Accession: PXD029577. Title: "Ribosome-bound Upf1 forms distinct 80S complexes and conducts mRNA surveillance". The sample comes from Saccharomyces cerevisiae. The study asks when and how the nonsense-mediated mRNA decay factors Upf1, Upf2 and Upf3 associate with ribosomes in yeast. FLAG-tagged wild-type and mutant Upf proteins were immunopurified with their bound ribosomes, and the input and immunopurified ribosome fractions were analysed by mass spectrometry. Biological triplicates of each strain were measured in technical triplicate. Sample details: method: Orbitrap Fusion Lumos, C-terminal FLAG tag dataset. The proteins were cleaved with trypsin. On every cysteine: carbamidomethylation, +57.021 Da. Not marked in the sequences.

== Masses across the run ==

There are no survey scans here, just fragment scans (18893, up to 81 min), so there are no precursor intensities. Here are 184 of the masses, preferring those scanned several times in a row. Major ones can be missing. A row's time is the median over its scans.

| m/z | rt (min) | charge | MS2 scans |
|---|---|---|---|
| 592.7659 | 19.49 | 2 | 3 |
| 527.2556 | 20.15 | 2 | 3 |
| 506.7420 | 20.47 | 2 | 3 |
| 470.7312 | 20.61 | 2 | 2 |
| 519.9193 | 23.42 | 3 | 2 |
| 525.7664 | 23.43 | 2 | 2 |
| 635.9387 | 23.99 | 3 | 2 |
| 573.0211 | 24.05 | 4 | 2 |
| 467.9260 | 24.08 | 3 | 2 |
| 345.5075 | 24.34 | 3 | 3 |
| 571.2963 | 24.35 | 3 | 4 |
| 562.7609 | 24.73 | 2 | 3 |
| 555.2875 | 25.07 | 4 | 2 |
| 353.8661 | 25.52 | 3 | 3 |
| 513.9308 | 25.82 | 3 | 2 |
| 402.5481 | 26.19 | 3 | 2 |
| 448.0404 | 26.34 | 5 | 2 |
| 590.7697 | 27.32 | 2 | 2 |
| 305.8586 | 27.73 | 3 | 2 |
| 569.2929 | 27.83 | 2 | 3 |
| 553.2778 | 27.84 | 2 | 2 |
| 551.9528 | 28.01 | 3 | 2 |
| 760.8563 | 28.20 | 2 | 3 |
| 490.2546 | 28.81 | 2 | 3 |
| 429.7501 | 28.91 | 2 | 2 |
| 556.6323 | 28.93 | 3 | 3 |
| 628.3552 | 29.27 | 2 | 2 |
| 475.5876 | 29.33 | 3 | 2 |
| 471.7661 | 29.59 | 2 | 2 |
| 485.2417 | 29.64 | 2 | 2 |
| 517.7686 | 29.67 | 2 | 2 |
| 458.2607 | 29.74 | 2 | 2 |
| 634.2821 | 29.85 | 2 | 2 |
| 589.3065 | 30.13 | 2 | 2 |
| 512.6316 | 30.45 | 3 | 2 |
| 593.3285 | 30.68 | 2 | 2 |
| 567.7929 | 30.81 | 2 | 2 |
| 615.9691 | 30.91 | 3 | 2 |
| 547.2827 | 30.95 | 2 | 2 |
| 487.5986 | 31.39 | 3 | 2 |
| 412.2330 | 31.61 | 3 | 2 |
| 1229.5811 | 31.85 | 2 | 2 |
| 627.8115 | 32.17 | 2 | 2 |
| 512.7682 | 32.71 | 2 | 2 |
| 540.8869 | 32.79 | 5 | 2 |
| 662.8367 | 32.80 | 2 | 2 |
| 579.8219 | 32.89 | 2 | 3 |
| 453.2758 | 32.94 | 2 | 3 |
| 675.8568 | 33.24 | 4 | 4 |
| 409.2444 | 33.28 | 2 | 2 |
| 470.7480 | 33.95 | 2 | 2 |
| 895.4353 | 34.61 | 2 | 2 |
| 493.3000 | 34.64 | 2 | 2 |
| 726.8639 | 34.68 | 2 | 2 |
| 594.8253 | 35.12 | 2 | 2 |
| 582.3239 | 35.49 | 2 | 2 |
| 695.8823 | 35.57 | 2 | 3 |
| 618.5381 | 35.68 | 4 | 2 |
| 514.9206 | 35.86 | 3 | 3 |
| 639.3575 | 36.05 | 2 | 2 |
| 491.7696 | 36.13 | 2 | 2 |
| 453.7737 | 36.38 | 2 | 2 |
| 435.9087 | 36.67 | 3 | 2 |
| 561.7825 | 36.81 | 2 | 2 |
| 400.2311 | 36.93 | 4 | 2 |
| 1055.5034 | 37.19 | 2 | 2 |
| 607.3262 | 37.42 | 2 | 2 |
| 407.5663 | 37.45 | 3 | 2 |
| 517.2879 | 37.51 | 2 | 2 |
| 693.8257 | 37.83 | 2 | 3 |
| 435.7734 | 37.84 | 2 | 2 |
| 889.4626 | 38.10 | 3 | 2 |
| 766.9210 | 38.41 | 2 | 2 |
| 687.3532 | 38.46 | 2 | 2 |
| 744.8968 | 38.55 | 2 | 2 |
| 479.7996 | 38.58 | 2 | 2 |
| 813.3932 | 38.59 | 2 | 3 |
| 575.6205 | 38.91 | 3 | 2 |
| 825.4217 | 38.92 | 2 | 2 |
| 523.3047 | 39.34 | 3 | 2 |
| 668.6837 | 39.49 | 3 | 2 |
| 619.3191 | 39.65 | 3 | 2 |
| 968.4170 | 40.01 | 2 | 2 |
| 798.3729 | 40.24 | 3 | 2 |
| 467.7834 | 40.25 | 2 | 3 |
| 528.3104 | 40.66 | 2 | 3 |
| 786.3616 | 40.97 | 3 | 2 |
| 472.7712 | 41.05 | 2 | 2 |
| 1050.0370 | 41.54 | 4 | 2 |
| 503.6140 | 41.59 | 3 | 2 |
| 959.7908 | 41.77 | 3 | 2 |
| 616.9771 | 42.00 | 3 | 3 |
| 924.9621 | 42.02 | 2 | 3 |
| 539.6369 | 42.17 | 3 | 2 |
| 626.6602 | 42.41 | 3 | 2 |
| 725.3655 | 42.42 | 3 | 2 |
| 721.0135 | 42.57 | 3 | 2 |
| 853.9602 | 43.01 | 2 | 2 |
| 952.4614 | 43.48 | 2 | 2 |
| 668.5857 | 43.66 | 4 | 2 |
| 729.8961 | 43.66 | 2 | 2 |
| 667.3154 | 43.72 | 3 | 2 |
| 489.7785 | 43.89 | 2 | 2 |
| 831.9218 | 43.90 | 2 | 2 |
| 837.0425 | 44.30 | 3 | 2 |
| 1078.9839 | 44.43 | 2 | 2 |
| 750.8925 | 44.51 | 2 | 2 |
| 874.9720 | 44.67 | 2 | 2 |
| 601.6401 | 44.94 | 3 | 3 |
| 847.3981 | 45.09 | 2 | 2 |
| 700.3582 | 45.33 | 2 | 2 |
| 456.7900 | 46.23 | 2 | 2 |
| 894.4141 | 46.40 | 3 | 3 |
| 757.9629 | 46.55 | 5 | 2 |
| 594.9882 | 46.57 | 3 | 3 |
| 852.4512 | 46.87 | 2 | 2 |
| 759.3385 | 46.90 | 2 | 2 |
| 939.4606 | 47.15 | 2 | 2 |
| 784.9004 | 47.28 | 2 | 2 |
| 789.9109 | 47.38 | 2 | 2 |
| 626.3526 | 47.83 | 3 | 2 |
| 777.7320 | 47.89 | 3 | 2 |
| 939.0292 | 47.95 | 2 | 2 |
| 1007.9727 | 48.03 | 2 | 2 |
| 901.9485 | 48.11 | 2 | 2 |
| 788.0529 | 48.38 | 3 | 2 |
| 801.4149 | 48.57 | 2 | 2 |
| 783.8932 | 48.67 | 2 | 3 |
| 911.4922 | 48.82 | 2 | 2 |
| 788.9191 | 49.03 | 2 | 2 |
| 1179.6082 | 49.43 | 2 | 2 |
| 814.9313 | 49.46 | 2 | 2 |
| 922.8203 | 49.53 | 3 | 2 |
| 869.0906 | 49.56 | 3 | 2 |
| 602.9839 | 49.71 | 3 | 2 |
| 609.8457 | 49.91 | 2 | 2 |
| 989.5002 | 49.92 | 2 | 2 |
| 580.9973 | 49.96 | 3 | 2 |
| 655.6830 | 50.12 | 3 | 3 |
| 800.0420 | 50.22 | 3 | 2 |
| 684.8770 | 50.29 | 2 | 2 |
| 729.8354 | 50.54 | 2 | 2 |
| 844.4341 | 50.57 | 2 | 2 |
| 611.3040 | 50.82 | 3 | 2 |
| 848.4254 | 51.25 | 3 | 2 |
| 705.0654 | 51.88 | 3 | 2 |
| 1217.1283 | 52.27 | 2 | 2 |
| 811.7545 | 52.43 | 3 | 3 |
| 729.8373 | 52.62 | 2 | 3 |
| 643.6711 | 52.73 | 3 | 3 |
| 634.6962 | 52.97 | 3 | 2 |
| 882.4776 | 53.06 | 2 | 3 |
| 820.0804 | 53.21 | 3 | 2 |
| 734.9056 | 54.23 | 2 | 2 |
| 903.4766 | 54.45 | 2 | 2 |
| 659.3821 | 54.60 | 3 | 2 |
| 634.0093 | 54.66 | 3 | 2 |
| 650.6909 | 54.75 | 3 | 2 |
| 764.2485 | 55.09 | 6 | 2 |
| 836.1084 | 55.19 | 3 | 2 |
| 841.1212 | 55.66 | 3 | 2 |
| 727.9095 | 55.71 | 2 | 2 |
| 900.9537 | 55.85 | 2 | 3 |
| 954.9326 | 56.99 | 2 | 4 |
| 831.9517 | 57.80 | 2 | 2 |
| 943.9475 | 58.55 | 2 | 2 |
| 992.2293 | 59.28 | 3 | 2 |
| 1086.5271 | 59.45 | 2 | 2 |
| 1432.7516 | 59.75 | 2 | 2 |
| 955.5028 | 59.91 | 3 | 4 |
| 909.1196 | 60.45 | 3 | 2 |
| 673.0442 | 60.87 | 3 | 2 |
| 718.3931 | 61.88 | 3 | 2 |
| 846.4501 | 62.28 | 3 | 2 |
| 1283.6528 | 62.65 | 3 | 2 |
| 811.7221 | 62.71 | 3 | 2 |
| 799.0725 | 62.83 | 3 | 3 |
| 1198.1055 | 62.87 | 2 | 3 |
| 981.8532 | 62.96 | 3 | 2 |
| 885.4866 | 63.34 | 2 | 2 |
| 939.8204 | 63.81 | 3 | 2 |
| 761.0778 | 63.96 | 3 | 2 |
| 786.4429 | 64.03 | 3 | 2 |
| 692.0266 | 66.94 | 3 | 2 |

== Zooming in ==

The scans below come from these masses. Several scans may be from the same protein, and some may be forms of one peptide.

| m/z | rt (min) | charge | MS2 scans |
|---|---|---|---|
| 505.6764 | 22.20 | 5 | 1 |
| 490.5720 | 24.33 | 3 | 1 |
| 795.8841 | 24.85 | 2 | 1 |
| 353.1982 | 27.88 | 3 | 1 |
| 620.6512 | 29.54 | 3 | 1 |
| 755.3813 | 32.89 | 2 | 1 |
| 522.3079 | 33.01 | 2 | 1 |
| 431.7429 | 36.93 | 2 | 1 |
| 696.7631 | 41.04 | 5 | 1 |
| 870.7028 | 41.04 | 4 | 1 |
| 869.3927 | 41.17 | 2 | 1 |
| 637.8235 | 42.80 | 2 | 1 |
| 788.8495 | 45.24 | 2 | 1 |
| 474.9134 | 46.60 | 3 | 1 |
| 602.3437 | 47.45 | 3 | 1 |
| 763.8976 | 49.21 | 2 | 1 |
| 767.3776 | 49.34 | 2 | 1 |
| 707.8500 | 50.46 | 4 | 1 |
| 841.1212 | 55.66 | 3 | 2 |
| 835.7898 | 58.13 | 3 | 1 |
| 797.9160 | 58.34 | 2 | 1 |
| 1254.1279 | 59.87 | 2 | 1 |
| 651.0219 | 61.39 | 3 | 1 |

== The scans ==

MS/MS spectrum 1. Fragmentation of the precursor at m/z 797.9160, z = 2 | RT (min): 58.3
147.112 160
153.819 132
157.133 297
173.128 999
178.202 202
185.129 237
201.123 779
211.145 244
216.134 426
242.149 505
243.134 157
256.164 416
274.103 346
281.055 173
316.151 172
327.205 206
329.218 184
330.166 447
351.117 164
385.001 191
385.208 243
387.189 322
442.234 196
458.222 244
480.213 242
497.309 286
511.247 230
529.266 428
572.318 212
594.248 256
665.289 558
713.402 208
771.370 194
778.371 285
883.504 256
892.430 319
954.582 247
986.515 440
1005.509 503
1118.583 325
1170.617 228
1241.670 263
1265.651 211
Fragment annotation: {"y1": 147.11, "internal IA-CO": 157.13, "a2": 173.13, "internal IA": 185.13, "b2": 201.12, "internal IE": 243.13, "b3": 330.17, "y4": 480.21, "y5": 594.25, "y6": 665.29, "y7": 778.37, "y8": 892.43, "y9": 1005.51, "y10": 1118.58, "y11": 1265.65}
Plausible peptides:
1. SIEFLLNIANSMDK - 90%
Source protein: Nucleoporin NUP170 (NUP170, P38181)

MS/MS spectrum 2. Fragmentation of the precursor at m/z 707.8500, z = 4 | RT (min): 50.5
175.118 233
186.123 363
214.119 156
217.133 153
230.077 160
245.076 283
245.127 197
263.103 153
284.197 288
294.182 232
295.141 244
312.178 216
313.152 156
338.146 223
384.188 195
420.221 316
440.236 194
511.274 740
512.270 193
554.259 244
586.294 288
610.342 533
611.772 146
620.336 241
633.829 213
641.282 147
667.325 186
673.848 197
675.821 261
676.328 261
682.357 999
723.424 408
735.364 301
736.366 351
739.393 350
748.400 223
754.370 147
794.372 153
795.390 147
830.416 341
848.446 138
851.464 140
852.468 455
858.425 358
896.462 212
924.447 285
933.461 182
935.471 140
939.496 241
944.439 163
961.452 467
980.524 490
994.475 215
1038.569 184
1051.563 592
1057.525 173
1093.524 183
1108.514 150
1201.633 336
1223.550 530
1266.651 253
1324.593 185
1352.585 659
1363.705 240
Fragment annotation: {"y1": 175.12, "internal PF-CO": 217.13, "b2": 230.08, "internal DE": 245.08, "internal PF": 245.13, "internal FD": 263.10, "internal LVA": 284.20, "internal PSQ-H2O": 295.14, "y2": 312.18, "internal PSQ": 313.15, "internal PSQA": 384.19, "y3": 440.24, "y4": 511.27, "b5": 586.29, "y5": 610.34, "y11 2+": 633.83, "y12-NH3 2+": 673.85, "y12 2+": 682.36, "y6": 723.42, "b7": 830.42, "y7": 852.47, "a8": 933.46, "b8": 961.45, "y8": 980.52, "y9": 1051.56, "b9": 1108.51, "b10": 1223.55, "y11": 1266.65, "a11": 1324.59, "b11": 1352.59, "y12": 1363.71}
Plausible peptides:
1. DNSLRPFMFDELPSQAQELVAQHR - 99%
Source protein: Small ribosomal subunit protein mS35 (RSM24, Q03976)
Likely co-fragmented peptide: EHAPSIIFMDEIDSIGSTR (3+), giving b3 338.15, y4 420.22, y6 620.34, y7 735.36, b7 748.40, y8 848.45

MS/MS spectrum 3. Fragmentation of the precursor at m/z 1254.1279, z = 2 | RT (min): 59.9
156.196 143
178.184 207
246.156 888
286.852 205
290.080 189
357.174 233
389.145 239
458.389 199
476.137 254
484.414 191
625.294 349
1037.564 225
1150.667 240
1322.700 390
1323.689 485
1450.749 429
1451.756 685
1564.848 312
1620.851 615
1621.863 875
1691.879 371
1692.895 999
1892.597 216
Fragment annotation: {"y2": 246.16, "internal CE": 290.08, "b3": 357.17, "y5": 625.29, "y9": 1037.56, "y10": 1150.67, "y12": 1322.70, "y13": 1450.75, "y13 13C": 1451.76, "y15": 1620.85, "y15 13C": 1621.86, "y16": 1691.88}
Plausible peptides:
1. IQDACEVAGIQGDILSLVYTDAR - 90%
Source protein: Nucleoporin NUP170 (NUP170, P38181)

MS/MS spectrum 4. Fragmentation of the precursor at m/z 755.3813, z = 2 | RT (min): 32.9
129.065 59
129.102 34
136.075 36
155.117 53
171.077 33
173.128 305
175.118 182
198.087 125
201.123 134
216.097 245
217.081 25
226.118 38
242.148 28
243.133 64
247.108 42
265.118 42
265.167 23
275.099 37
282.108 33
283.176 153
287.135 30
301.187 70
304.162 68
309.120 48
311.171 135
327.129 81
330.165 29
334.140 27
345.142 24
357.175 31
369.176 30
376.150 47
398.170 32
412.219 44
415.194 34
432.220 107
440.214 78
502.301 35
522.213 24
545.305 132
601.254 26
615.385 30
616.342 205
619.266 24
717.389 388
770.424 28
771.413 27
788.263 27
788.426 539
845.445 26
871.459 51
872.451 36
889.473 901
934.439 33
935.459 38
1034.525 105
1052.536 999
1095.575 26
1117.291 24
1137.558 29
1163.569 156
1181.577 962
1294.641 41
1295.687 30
Fragment annotation: {"b2": 129.07, "imm. Y": 136.08, "internal SI-CO": 173.13, "y1": 175.12, "b3-H2O": 198.09, "internal SI": 201.12, "b3": 216.10, "internal LQ": 242.15, "internal IE": 243.13, "internal YT-H2O": 247.11, "internal YT": 265.12, "y2-NH3": 287.14, "y2": 304.16, "b4-H2O": 311.17, "internal SIE": 330.17, "y3-NH3": 415.19, "y3": 432.22, "b5-H2O": 440.21, "y4": 545.31, "y5": 616.34, "y6": 717.39, "y7": 788.43, "y8-H2O": 871.46, "y8-NH3": 872.45, "y8": 889.47, "y9-H2O": 1034.53, "y9": 1052.54, "y10-H2O": 1163.57, "y10": 1181.58}
Plausible peptides:
1. GASIEYTATALQER - 99%
Source protein: Nucleoporin NUP170 (NUP170, P38181)

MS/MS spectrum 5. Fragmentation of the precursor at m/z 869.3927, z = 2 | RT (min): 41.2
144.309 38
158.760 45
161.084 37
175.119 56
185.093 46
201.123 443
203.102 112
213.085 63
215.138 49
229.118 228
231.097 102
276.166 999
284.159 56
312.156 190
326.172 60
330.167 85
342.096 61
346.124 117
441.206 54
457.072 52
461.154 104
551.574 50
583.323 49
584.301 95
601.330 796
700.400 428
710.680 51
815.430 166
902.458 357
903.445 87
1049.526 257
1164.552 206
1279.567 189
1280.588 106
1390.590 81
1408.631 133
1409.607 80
Fragment annotation: {"y1": 175.12, "a2": 201.12, "internal TE-CO": 203.10, "internal LT": 215.14, "b2": 229.12, "internal TE": 231.10, "y2": 276.17, "b3-H2O": 312.16, "internal PLD": 326.17, "b3": 330.17, "internal TED": 346.12, "internal TEDD": 461.15, "y5-H2O": 583.32, "y5-NH3": 584.30, "y5": 601.33, "y6": 700.40, "y7": 815.43, "y8": 902.46, "y9": 1049.53, "y10": 1164.55, "y12": 1408.63}
Plausible peptides:
1. DLTEDDFSDVPLDTR - 99%
Source protein: Small ribosomal subunit protein mS35 (RSM24, Q03976)

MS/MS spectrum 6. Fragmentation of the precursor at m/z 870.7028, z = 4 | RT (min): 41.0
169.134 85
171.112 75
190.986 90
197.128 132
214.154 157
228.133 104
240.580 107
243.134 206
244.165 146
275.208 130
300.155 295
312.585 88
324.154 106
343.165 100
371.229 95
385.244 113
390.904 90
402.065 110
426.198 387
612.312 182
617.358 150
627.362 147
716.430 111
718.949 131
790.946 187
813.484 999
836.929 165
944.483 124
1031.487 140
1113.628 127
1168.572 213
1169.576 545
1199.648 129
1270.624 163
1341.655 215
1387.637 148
Fragment annotation: {"b2": 171.11, "y2": 275.21, "internal PVND": 426.20, "y5": 617.36, "y6": 716.43, "y7": 813.48, "b15 2+": 836.93, "y10": 1113.63}
Plausible peptides:
1. LGSEYKPNKDELNALLTTSEYSNVPVNDIKK - 90%
Source protein: Small ribosomal subunit protein mS35 (RSM24, Q03976)

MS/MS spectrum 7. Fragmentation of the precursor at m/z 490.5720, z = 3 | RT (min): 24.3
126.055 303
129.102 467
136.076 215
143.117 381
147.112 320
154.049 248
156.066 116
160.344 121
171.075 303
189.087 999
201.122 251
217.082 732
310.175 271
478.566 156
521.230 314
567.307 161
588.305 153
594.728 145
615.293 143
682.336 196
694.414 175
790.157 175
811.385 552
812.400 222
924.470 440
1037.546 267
Fragment annotation: {"y1-H2O": 129.10, "imm. Y": 136.08, "y1": 147.11, "a2": 189.09, "b2": 217.08, "y2": 310.18, "y4": 567.31, "y5": 682.34, "y6": 811.39, "y7": 924.47, "y8": 1037.55}
Plausible peptides:
1. SESELLEDKEYK - 99%
Source protein: Apurinic-apyrimidinic endonuclease 1 (APN1, P22936)

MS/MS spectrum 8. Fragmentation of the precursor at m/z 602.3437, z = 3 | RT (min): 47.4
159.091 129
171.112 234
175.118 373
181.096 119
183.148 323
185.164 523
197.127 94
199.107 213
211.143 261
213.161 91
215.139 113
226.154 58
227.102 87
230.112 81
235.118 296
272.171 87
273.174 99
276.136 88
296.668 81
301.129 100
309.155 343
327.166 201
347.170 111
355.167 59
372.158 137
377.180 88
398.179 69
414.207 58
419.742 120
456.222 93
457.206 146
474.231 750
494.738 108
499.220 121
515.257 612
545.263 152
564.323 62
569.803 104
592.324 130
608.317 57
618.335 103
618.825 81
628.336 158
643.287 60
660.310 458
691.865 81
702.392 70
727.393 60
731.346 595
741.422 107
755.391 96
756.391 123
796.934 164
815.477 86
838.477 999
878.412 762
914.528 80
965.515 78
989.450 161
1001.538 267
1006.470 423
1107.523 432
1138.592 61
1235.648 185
Fragment annotation: {"y1": 175.12, "a2": 185.16, "b2": 213.16, "internal PHY": 398.18, "y7 2+": 419.74, "y4": 515.26, "y9 2+": 569.80, "internal PIFPH": 592.32, "internal PHYPL": 608.32, "y10 2+": 618.34, "y5": 628.34, "y11 2+": 691.87, "y6": 741.42, "internal PIFPHY": 755.39, "y13 2+": 796.93, "y7": 838.48, "y8": 1001.54, "y9": 1138.59, "y10": 1235.65}
Plausible peptides:
1. VIPIFPHYPLIPNER - 99%
Source protein: tRNA A64-2'-O-ribosylphosphate transferase (RIT1, P23796)

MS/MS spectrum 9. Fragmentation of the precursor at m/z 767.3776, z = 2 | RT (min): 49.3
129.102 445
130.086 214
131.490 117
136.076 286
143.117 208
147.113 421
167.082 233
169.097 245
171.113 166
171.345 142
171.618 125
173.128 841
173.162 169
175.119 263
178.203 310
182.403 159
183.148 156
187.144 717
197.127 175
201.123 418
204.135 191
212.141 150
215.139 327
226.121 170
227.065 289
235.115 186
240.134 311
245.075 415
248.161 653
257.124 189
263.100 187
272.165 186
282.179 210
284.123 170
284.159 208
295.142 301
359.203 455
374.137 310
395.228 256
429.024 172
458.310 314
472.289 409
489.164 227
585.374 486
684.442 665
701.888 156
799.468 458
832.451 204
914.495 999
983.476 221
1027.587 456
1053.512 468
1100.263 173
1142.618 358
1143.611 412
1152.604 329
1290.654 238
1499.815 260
Fragment annotation: {"y1": 175.12, "b2-H2O": 227.07, "b2": 245.08, "y3": 359.20, "b3-H2O": 374.14, "y4": 472.29, "b4-H2O": 489.16, "y5": 585.37, "y6": 684.44, "y7": 799.47, "y8": 914.50, "y9": 1027.59, "y10": 1142.62}
Plausible peptides:
1. EDFDLDDVILSPR - 99%
Source protein: Nucleoporin NUP170 (NUP170, P38181)

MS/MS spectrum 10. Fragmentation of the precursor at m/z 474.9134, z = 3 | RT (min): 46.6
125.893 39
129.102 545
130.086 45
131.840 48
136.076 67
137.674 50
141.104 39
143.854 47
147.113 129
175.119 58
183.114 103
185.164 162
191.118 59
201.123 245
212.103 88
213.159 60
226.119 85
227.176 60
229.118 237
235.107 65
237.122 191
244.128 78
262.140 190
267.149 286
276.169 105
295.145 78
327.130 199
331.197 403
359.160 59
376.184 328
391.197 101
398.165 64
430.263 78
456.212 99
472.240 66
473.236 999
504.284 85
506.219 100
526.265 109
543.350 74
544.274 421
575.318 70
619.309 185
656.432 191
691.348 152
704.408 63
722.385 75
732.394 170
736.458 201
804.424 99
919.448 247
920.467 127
Fragment annotation: {"y1-H2O": 129.10, "y1-NH3": 130.09, "y1": 147.11, "a2": 201.12, "internal PN": 212.10, "b2": 229.12, "y4 2+": 237.12, "y2-H2O": 244.13, "y2": 262.14, "internal FK": 276.17, "internal PND": 327.13, "y3-NH3": 359.16, "b3": 376.18, "internal DFK": 391.20, "internal APND": 398.17, "y4-NH3": 456.21, "y4": 473.24, "b4": 504.28, "y5-H2O": 526.27, "y5": 544.27, "b5": 619.31, "y6": 691.35, "b6": 732.39, "y7": 804.42, "y8": 919.45}
Plausible peptides:
1. LDFKDLFAPNDK - 99%
Source protein: Nucleoporin NUP170 (NUP170, P38181)
Likely co-fragmented peptide: FFLLVPSK (2+), giving b2 295.15, y3 331.20, y4 430.26, y5 543.35, y6 656.43

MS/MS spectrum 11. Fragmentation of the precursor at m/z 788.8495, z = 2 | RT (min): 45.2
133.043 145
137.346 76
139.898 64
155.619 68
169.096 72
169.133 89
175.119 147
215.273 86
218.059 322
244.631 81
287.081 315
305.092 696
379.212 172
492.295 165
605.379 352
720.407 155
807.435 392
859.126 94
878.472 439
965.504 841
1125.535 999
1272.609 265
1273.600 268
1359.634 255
Fragment annotation: {"a1": 133.04, "y1": 175.12, "b2": 218.06, "b3-H2O": 287.08, "b3": 305.09, "y3": 379.21, "y4": 492.30, "y5": 605.38, "y6": 720.41, "y7": 807.44, "y8": 878.47, "y9": 965.50, "y10": 1125.54, "y11": 1272.61, "y12": 1359.63}
Plausible peptides:
1. CGSFCSASDILGFR - 99%
Source protein: Nucleoporin NUP170 (NUP170, P38181)

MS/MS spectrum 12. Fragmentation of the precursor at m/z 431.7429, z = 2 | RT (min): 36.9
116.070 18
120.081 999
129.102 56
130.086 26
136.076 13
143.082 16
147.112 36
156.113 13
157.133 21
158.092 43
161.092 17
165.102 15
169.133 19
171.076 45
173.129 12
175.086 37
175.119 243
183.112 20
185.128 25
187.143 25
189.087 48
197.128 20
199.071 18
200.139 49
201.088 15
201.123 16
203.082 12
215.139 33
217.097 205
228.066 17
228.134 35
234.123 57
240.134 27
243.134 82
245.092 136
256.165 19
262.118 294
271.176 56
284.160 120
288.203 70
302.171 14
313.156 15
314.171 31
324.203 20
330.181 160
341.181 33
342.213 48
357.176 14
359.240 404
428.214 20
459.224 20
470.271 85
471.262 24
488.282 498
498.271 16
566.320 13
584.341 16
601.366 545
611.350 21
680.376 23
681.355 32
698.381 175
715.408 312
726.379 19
Fragment annotation: {"imm. F": 120.08, "internal AL-CO": 157.13, "y1-NH3": 158.09, "y1": 175.12, "internal AL": 185.13, "internal NI-CO": 200.14, "internal EA": 201.09, "internal IE-CO": 215.14, "internal NI": 228.13, "a2": 234.12, "internal IE": 243.13, "b2-NH3": 245.09, "b2": 262.12, "y2-NH3": 271.18, "y2": 288.20, "internal IEA": 314.17, "y3-NH3": 342.21, "internal NIE": 357.18, "y3": 359.24, "internal NIEA": 428.21, "y4-H2O": 470.27, "y4": 488.28, "y5-NH3": 584.34, "y5": 601.37, "y6-NH3": 698.38, "y6": 715.41}
Plausible peptides:
1. FNIEALR - 99%
Source protein: Nucleoporin NUP170 (NUP170, P38181)

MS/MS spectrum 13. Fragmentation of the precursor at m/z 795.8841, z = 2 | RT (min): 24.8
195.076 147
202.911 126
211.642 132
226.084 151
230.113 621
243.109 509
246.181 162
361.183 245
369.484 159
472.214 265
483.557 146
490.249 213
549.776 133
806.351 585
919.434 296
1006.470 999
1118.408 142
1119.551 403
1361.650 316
Fragment annotation: {"b2": 230.11, "internal QN": 243.11, "y2": 246.18, "b4": 472.21, "y4": 490.25, "y7": 806.35, "y8": 919.43, "y9": 1006.47, "y10": 1119.55, "y12": 1361.65}
Plausible peptides:
1. TQNQISISNDDEVK - 99%
Source protein: Nucleoporin NUP170 (NUP170, P38181)

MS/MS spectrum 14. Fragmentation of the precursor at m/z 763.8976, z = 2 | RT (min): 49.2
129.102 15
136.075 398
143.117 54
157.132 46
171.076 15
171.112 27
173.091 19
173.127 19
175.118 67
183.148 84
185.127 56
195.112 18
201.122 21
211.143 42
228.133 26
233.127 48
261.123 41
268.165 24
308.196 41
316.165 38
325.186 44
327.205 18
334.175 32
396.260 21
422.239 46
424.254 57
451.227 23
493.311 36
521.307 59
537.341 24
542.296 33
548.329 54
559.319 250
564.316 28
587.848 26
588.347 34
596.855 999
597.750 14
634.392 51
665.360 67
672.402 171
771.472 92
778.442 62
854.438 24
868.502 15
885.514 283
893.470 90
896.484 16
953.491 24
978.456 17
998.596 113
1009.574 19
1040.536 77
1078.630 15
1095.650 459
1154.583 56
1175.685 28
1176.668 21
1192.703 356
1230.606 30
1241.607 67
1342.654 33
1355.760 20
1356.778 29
Fragment annotation: {"a2": 157.13, "y1": 175.12, "b2": 185.13, "b3-H2O": 268.17, "y3": 451.23, "y4": 564.32, "y5": 665.36, "y6": 778.44, "y7": 893.47, "y8": 1040.54, "y9": 1154.58, "y10": 1241.61, "y11": 1342.65}
Plausible peptides:
1. LATSNFDITLFER - 90%
Source protein: Nucleoporin NUP170 (NUP170, P38181)

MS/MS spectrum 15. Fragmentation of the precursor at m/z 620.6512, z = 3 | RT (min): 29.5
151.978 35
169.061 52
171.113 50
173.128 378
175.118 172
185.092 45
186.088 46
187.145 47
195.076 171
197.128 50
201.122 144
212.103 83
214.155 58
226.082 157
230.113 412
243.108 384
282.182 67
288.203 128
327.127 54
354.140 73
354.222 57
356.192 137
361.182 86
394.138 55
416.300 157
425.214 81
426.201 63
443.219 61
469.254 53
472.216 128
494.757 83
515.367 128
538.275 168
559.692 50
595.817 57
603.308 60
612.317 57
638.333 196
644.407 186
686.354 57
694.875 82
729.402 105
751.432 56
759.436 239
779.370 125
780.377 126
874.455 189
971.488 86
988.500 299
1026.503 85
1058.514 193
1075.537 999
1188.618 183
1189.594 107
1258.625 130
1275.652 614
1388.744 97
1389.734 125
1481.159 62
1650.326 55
Compared with scan 13, the neutral mass is about 269.18 Da heavier. Shared peaks include that scan's b2 and b4. Moved by the same mass: that scan's y2 to 515.37 (y4 here), y4 to 759.44 (y6 here), y7 to 1075.54 (y9 here), y8 to 1188.62 (y10 here), y9 to 1275.65 (y11 here).
Fragment annotation: {"internal IS-CO": 173.13, "y1": 175.12, "internal IS": 201.12, "b2-H2O": 212.10, "b2": 230.11, "internal QN": 243.11, "y2": 288.20, "b3-NH3": 327.13, "internal NQI": 356.19, "y3": 416.30, "b4": 472.22, "y8 2+": 494.76, "y4": 515.37, "y9 2+": 538.28, "y11 2+": 638.33, "y5": 644.41, "y12-NH3 2+": 686.35, "y12 2+": 694.88, "y6": 759.44, "y7": 874.46, "y8-NH3": 971.49, "y8": 988.50, "y9-NH3": 1058.51, "y9": 1075.54, "y10": 1188.62, "y11-NH3": 1258.63, "y11": 1275.65, "y12": 1388.74}
Plausible peptides:
1. TQNQISISNDDEVKLR - 99%
Source protein: Nucleoporin NUP170 (NUP170, P38181)

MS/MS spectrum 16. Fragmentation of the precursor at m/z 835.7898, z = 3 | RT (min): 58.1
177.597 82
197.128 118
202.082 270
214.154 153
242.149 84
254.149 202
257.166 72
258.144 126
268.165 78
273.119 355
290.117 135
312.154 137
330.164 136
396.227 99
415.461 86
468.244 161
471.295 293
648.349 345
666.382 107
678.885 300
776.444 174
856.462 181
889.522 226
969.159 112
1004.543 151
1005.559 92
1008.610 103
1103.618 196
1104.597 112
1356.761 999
Fragment annotation: {"internal PV": 197.13, "b2": 202.08, "internal PGV": 254.15, "internal GIP": 268.17, "b3": 273.12, "internal TMG": 290.12, "internal PGVVD": 468.24, "y5": 648.35, "y12 2+": 678.89, "y6": 776.44, "y7": 889.52, "y8": 1004.54, "y9": 1103.62, "y12": 1356.76}
Plausible peptides:
1. SNALTFLTMGIPGVVDIKPVYNR - 90%
Source protein: Nucleoporin NUP170 (NUP170, P38181)

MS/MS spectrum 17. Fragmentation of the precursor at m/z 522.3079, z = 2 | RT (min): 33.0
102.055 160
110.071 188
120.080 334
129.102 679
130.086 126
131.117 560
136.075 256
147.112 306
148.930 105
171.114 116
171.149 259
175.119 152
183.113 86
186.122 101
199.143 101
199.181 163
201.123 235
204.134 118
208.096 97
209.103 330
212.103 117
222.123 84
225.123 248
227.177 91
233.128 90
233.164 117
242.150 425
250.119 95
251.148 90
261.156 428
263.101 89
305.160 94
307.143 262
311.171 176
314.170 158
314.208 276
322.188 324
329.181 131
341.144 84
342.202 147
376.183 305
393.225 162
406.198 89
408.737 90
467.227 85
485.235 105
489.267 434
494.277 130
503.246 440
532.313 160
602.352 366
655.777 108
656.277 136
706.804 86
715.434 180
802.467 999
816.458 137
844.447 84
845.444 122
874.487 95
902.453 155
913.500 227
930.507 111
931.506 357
Fragment annotation: {"y1-H2O": 129.10, "y1-NH3": 130.09, "y1": 147.11, "b2-NH3": 225.12, "b2": 242.15, "y2": 261.16, "b3-H2O": 311.17, "internal SIL": 314.21, "b3": 329.18, "internal LLD": 342.20, "y3": 376.18, "y7-NH3 2+": 393.23, "y4": 489.27, "y5": 602.35, "y6": 715.43, "y7": 802.47, "y8-NH3": 913.50}
Plausible peptides:
1. LQSILLDNK - 99%
Source protein: tRNA A64-2'-O-ribosylphosphate transferase (RIT1, P23796)

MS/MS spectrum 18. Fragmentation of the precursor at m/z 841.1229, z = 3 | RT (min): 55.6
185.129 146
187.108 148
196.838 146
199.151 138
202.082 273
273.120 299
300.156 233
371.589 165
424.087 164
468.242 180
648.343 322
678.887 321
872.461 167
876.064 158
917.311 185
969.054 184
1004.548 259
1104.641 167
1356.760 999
Compared with scan 16, the neutral mass is about 16.00 Da heavier. The peaks in common include that scan's b2, b3, y5, y8, y12 and y12 2+.
Fragment annotation: {"internal AL": 185.13, "b2": 202.08, "b3": 273.12, "internal PGVVD": 468.24, "y5": 648.34, "y12 2+": 678.89, "y8": 1004.55, "y12": 1356.76}
Plausible peptides:
1. SNALTFLTM[Oxidation]GIPGVVDIKPVYNR - 60%
Source protein: Nucleoporin NUP170 (NUP170, P38181), if the peptide is right

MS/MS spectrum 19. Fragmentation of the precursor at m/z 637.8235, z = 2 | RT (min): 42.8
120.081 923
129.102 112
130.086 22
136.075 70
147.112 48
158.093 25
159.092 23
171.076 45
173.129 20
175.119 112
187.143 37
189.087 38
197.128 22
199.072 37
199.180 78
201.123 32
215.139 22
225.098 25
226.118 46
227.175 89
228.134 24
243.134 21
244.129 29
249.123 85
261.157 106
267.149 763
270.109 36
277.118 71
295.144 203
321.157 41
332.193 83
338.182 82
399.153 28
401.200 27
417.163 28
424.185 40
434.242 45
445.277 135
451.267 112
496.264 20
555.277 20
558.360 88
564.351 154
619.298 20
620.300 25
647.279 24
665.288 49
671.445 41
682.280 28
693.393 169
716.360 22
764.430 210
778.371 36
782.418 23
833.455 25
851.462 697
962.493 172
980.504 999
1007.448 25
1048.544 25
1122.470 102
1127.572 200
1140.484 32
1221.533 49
Fragment annotation: {"imm. F": 120.08, "imm. Y": 136.08, "y1-NH3": 158.09, "y1": 175.12, "internal IL-CO": 199.18, "internal EI-CO": 215.14, "internal IL": 227.18, "internal EI": 243.13, "internal FE-CO": 249.12, "a2": 267.15, "internal FE": 277.12, "b2": 295.14, "y2-NH3": 321.16, "y2": 338.18, "internal SAEI": 401.20, "internal ESAE": 417.16, "b3": 424.19, "y3-NH3": 434.24, "y3": 451.27, "y4": 564.35, "y5": 693.39, "y6": 764.43, "y7-H2O": 833.46, "y7": 851.46, "y8-H2O": 962.49, "y8": 980.50, "y9": 1127.57}
Plausible peptides:
1. FFESAEILYR - 99%
Source protein: Nucleoporin NUP170 (NUP170, P38181)

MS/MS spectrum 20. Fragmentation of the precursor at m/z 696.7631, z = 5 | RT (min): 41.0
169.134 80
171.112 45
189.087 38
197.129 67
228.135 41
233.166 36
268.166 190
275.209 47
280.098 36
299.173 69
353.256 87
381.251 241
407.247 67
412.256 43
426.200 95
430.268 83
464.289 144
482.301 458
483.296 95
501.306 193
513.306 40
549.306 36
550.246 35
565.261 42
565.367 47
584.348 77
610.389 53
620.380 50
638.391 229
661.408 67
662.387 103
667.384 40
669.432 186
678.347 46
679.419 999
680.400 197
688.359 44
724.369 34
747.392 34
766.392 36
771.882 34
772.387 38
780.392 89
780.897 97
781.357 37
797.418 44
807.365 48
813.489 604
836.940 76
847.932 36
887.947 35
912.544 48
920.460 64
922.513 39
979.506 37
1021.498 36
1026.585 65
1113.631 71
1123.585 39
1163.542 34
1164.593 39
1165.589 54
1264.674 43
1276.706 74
The same neutral mass as scan 6, in a different charge state and at about the same time. The peaks in common include scan 6's b2, b15 2+, y2, y7 and y10.
Fragment annotation: {"b2": 171.11, "y2": 275.21, "internal LNA": 299.17, "y7 2+": 407.25, "internal LNAL": 412.26, "internal PVND": 426.20, "b5": 550.25, "internal PVNDIK": 667.38, "b6": 678.35, "b14-NH3 2+": 771.88, "b14-NH3 2+ 13C": 772.39, "b14 2+": 780.39, "b14 2+ 13C": 780.90, "y14 2+": 797.42, "y7": 813.49, "b15 2+": 836.94, "y15 2+": 847.93, "y8": 912.54, "y9": 1026.59, "y10": 1113.63, "y11": 1276.71}
Plausible peptides:
1. LGSEYKPNKDELNALLTTSEYSNVPVNDIKK - 90%
Source protein: Small ribosomal subunit protein mS35 (RSM24, Q03976)

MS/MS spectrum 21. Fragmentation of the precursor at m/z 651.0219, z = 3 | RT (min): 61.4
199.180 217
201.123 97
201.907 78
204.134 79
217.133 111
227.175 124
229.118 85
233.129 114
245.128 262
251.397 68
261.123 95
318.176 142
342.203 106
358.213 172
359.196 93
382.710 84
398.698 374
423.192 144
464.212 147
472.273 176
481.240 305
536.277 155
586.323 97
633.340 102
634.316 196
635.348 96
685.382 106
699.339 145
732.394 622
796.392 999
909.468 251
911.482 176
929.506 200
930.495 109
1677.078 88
Fragment annotation: {"a2": 199.18, "internal LD-CO": 201.12, "internal PF-CO": 217.13, "b2": 227.18, "internal LD": 229.12, "internal PY-CO": 233.13, "internal PF": 245.13, "internal PY": 261.12, "b3": 342.20, "internal PFI": 358.21, "y3-CH4SO": 359.20, "y6 2+": 398.70, "y3": 423.19, "y4": 536.28, "b6": 685.38, "y5": 699.34, "y6-CH4SO": 732.39, "y6": 796.39, "y7": 909.47, "b8-H2O": 911.48, "b8": 929.51}
Plausible peptides:
1. LLDIETPFILPYLM[Oxidation]EK - 99%
Source protein: Nucleoporin NUP170 (NUP170, P38181)

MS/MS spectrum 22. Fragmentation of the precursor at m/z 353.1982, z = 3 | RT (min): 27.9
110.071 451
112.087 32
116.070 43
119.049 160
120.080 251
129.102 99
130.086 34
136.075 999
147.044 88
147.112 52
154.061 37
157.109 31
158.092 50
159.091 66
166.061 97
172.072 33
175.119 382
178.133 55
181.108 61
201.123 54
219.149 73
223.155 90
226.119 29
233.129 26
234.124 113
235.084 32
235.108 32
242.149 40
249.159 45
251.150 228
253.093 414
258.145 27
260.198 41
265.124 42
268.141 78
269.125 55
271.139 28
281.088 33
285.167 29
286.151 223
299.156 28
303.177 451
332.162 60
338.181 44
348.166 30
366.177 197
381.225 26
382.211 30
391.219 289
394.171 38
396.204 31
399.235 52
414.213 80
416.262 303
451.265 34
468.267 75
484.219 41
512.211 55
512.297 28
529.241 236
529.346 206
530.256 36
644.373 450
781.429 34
Fragment annotation: {"imm. H": 110.07, "imm. R-NH3": 112.09, "imm. Y": 136.08, "y1-H2O": 157.11, "y1-NH3": 158.09, "y1": 175.12, "internal LH-CO": 223.16, "internal LQ": 242.15, "a2": 249.16, "internal LH": 251.15, "internal HD": 253.09, "b4 2+": 265.12, "y2-H2O": 285.17, "y2-NH3": 286.15, "y2": 303.18, "internal LHD": 366.18, "y6-H2O 2+": 382.21, "y6 2+": 391.22, "b3-H2O": 396.20, "y3-NH3": 399.24, "b3": 414.21, "y3": 416.26, "b4": 529.24, "y4": 529.35, "y5": 644.37, "y6": 781.43}
Plausible peptides:
1. YLHDILQR - 99%
Source protein: Small ribosomal subunit protein mS35 (RSM24, Q03976)

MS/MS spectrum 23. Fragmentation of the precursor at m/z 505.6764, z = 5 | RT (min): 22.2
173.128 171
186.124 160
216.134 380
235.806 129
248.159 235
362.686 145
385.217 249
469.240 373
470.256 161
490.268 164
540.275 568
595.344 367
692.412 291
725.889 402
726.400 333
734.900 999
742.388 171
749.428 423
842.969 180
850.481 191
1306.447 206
Fragment annotation: {"internal GK": 186.12, "internal SK": 216.13, "y2": 248.16, "b8-H2O 2+": 362.69, "y3": 385.22, "b5": 469.24, "y14 3+": 490.27, "b6": 540.28, "y5": 595.34, "y6": 692.41, "y14-H2O 2+": 725.89, "y14-NH3 2+": 726.40, "y14 2+": 734.90, "b8": 742.39, "y7": 749.43, "y8": 850.48}
Plausible peptides:
1. DGKPAATTVSKPAEALHTGPPIHTK - 90%
Source protein: Autophagy-related protein 33 (ATG33, Q06485)

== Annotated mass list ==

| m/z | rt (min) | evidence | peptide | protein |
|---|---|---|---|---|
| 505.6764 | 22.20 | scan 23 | DGKPAATTVSKPAEALHTGPPIHTK | ATG33 |
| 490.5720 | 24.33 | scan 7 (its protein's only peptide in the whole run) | SESELLEDKEYK | APN1 (rests on one peptide) |
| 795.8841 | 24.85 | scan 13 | TQNQISISNDDEVK | NUP170 |
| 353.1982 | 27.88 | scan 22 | YLHDILQR | RSM24 |
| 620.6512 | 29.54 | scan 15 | TQNQISISNDDEVKLR | NUP170 |
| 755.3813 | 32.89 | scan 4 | GASIEYTATALQER | NUP170 |
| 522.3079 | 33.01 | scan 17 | LQSILLDNK | RIT1 |
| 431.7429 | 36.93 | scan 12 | FNIEALR | NUP170 |
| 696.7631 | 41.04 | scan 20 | LGSEYKPNKDELNALLTTSEYSNVPVNDIKK | RSM24 |
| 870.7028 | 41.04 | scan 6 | LGSEYKPNKDELNALLTTSEYSNVPVNDIKK | RSM24 |
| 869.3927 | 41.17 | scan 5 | DLTEDDFSDVPLDTR | RSM24 |
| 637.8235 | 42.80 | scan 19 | FFESAEILYR | NUP170 |
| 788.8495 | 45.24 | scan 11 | CGSFCSASDILGFR | NUP170 |
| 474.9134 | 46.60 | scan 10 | LDFKDLFAPNDK | NUP170 |
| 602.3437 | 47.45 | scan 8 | VIPIFPHYPLIPNER | RIT1 |
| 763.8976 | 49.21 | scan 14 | LATSNFDITLFER | NUP170 |
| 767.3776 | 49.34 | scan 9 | EDFDLDDVILSPR | NUP170 |
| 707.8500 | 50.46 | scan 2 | DNSLRPFMFDELPSQAQELVAQHR | RSM24 |
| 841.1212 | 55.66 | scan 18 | SNALTFLTM[Oxidation]GIPGVVDIKPVYNR (uncertain) | NUP170, if the peptide is right |
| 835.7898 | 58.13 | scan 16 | SNALTFLTMGIPGVVDIKPVYNR | NUP170 |
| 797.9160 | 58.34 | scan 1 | SIEFLLNIANSMDK | NUP170 |
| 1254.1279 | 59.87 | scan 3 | IQDACEVAGIQGDILSLVYTDAR | NUP170 |
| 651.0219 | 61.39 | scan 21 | LLDIETPFILPYLM[Oxidation]EK | NUP170 |

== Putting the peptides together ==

- Scans 1, 3, 4, 9, 10, 11, 12, 13, 14, 15, 16, 19 and 21: 13 peptides of Nucleoporin NUP170 (NUP170, P38181). These scans cover residues 455-461, 697-719, 757-769, 947-958, 978-1005, 1063-1076, 1127-1142, 1174-1189, 1210-1232 and 1262-1284 of its 1502 residues. Scan 18 may belong here too.
- Scans 2, 5, 6, 20 and 22: 4 peptides of Small ribosomal subunit protein mS35 (RSM24, Q03976). These scans cover residues 76-106, 126-149, 250-257 and 264-278 of its 319 residues.
- Scans 8 and 17: 2 peptides of tRNA A64-2'-O-ribosylphosphate transferase (RIT1, P23796). These scans cover residues 46-54 and 60-74 of its 513 residues.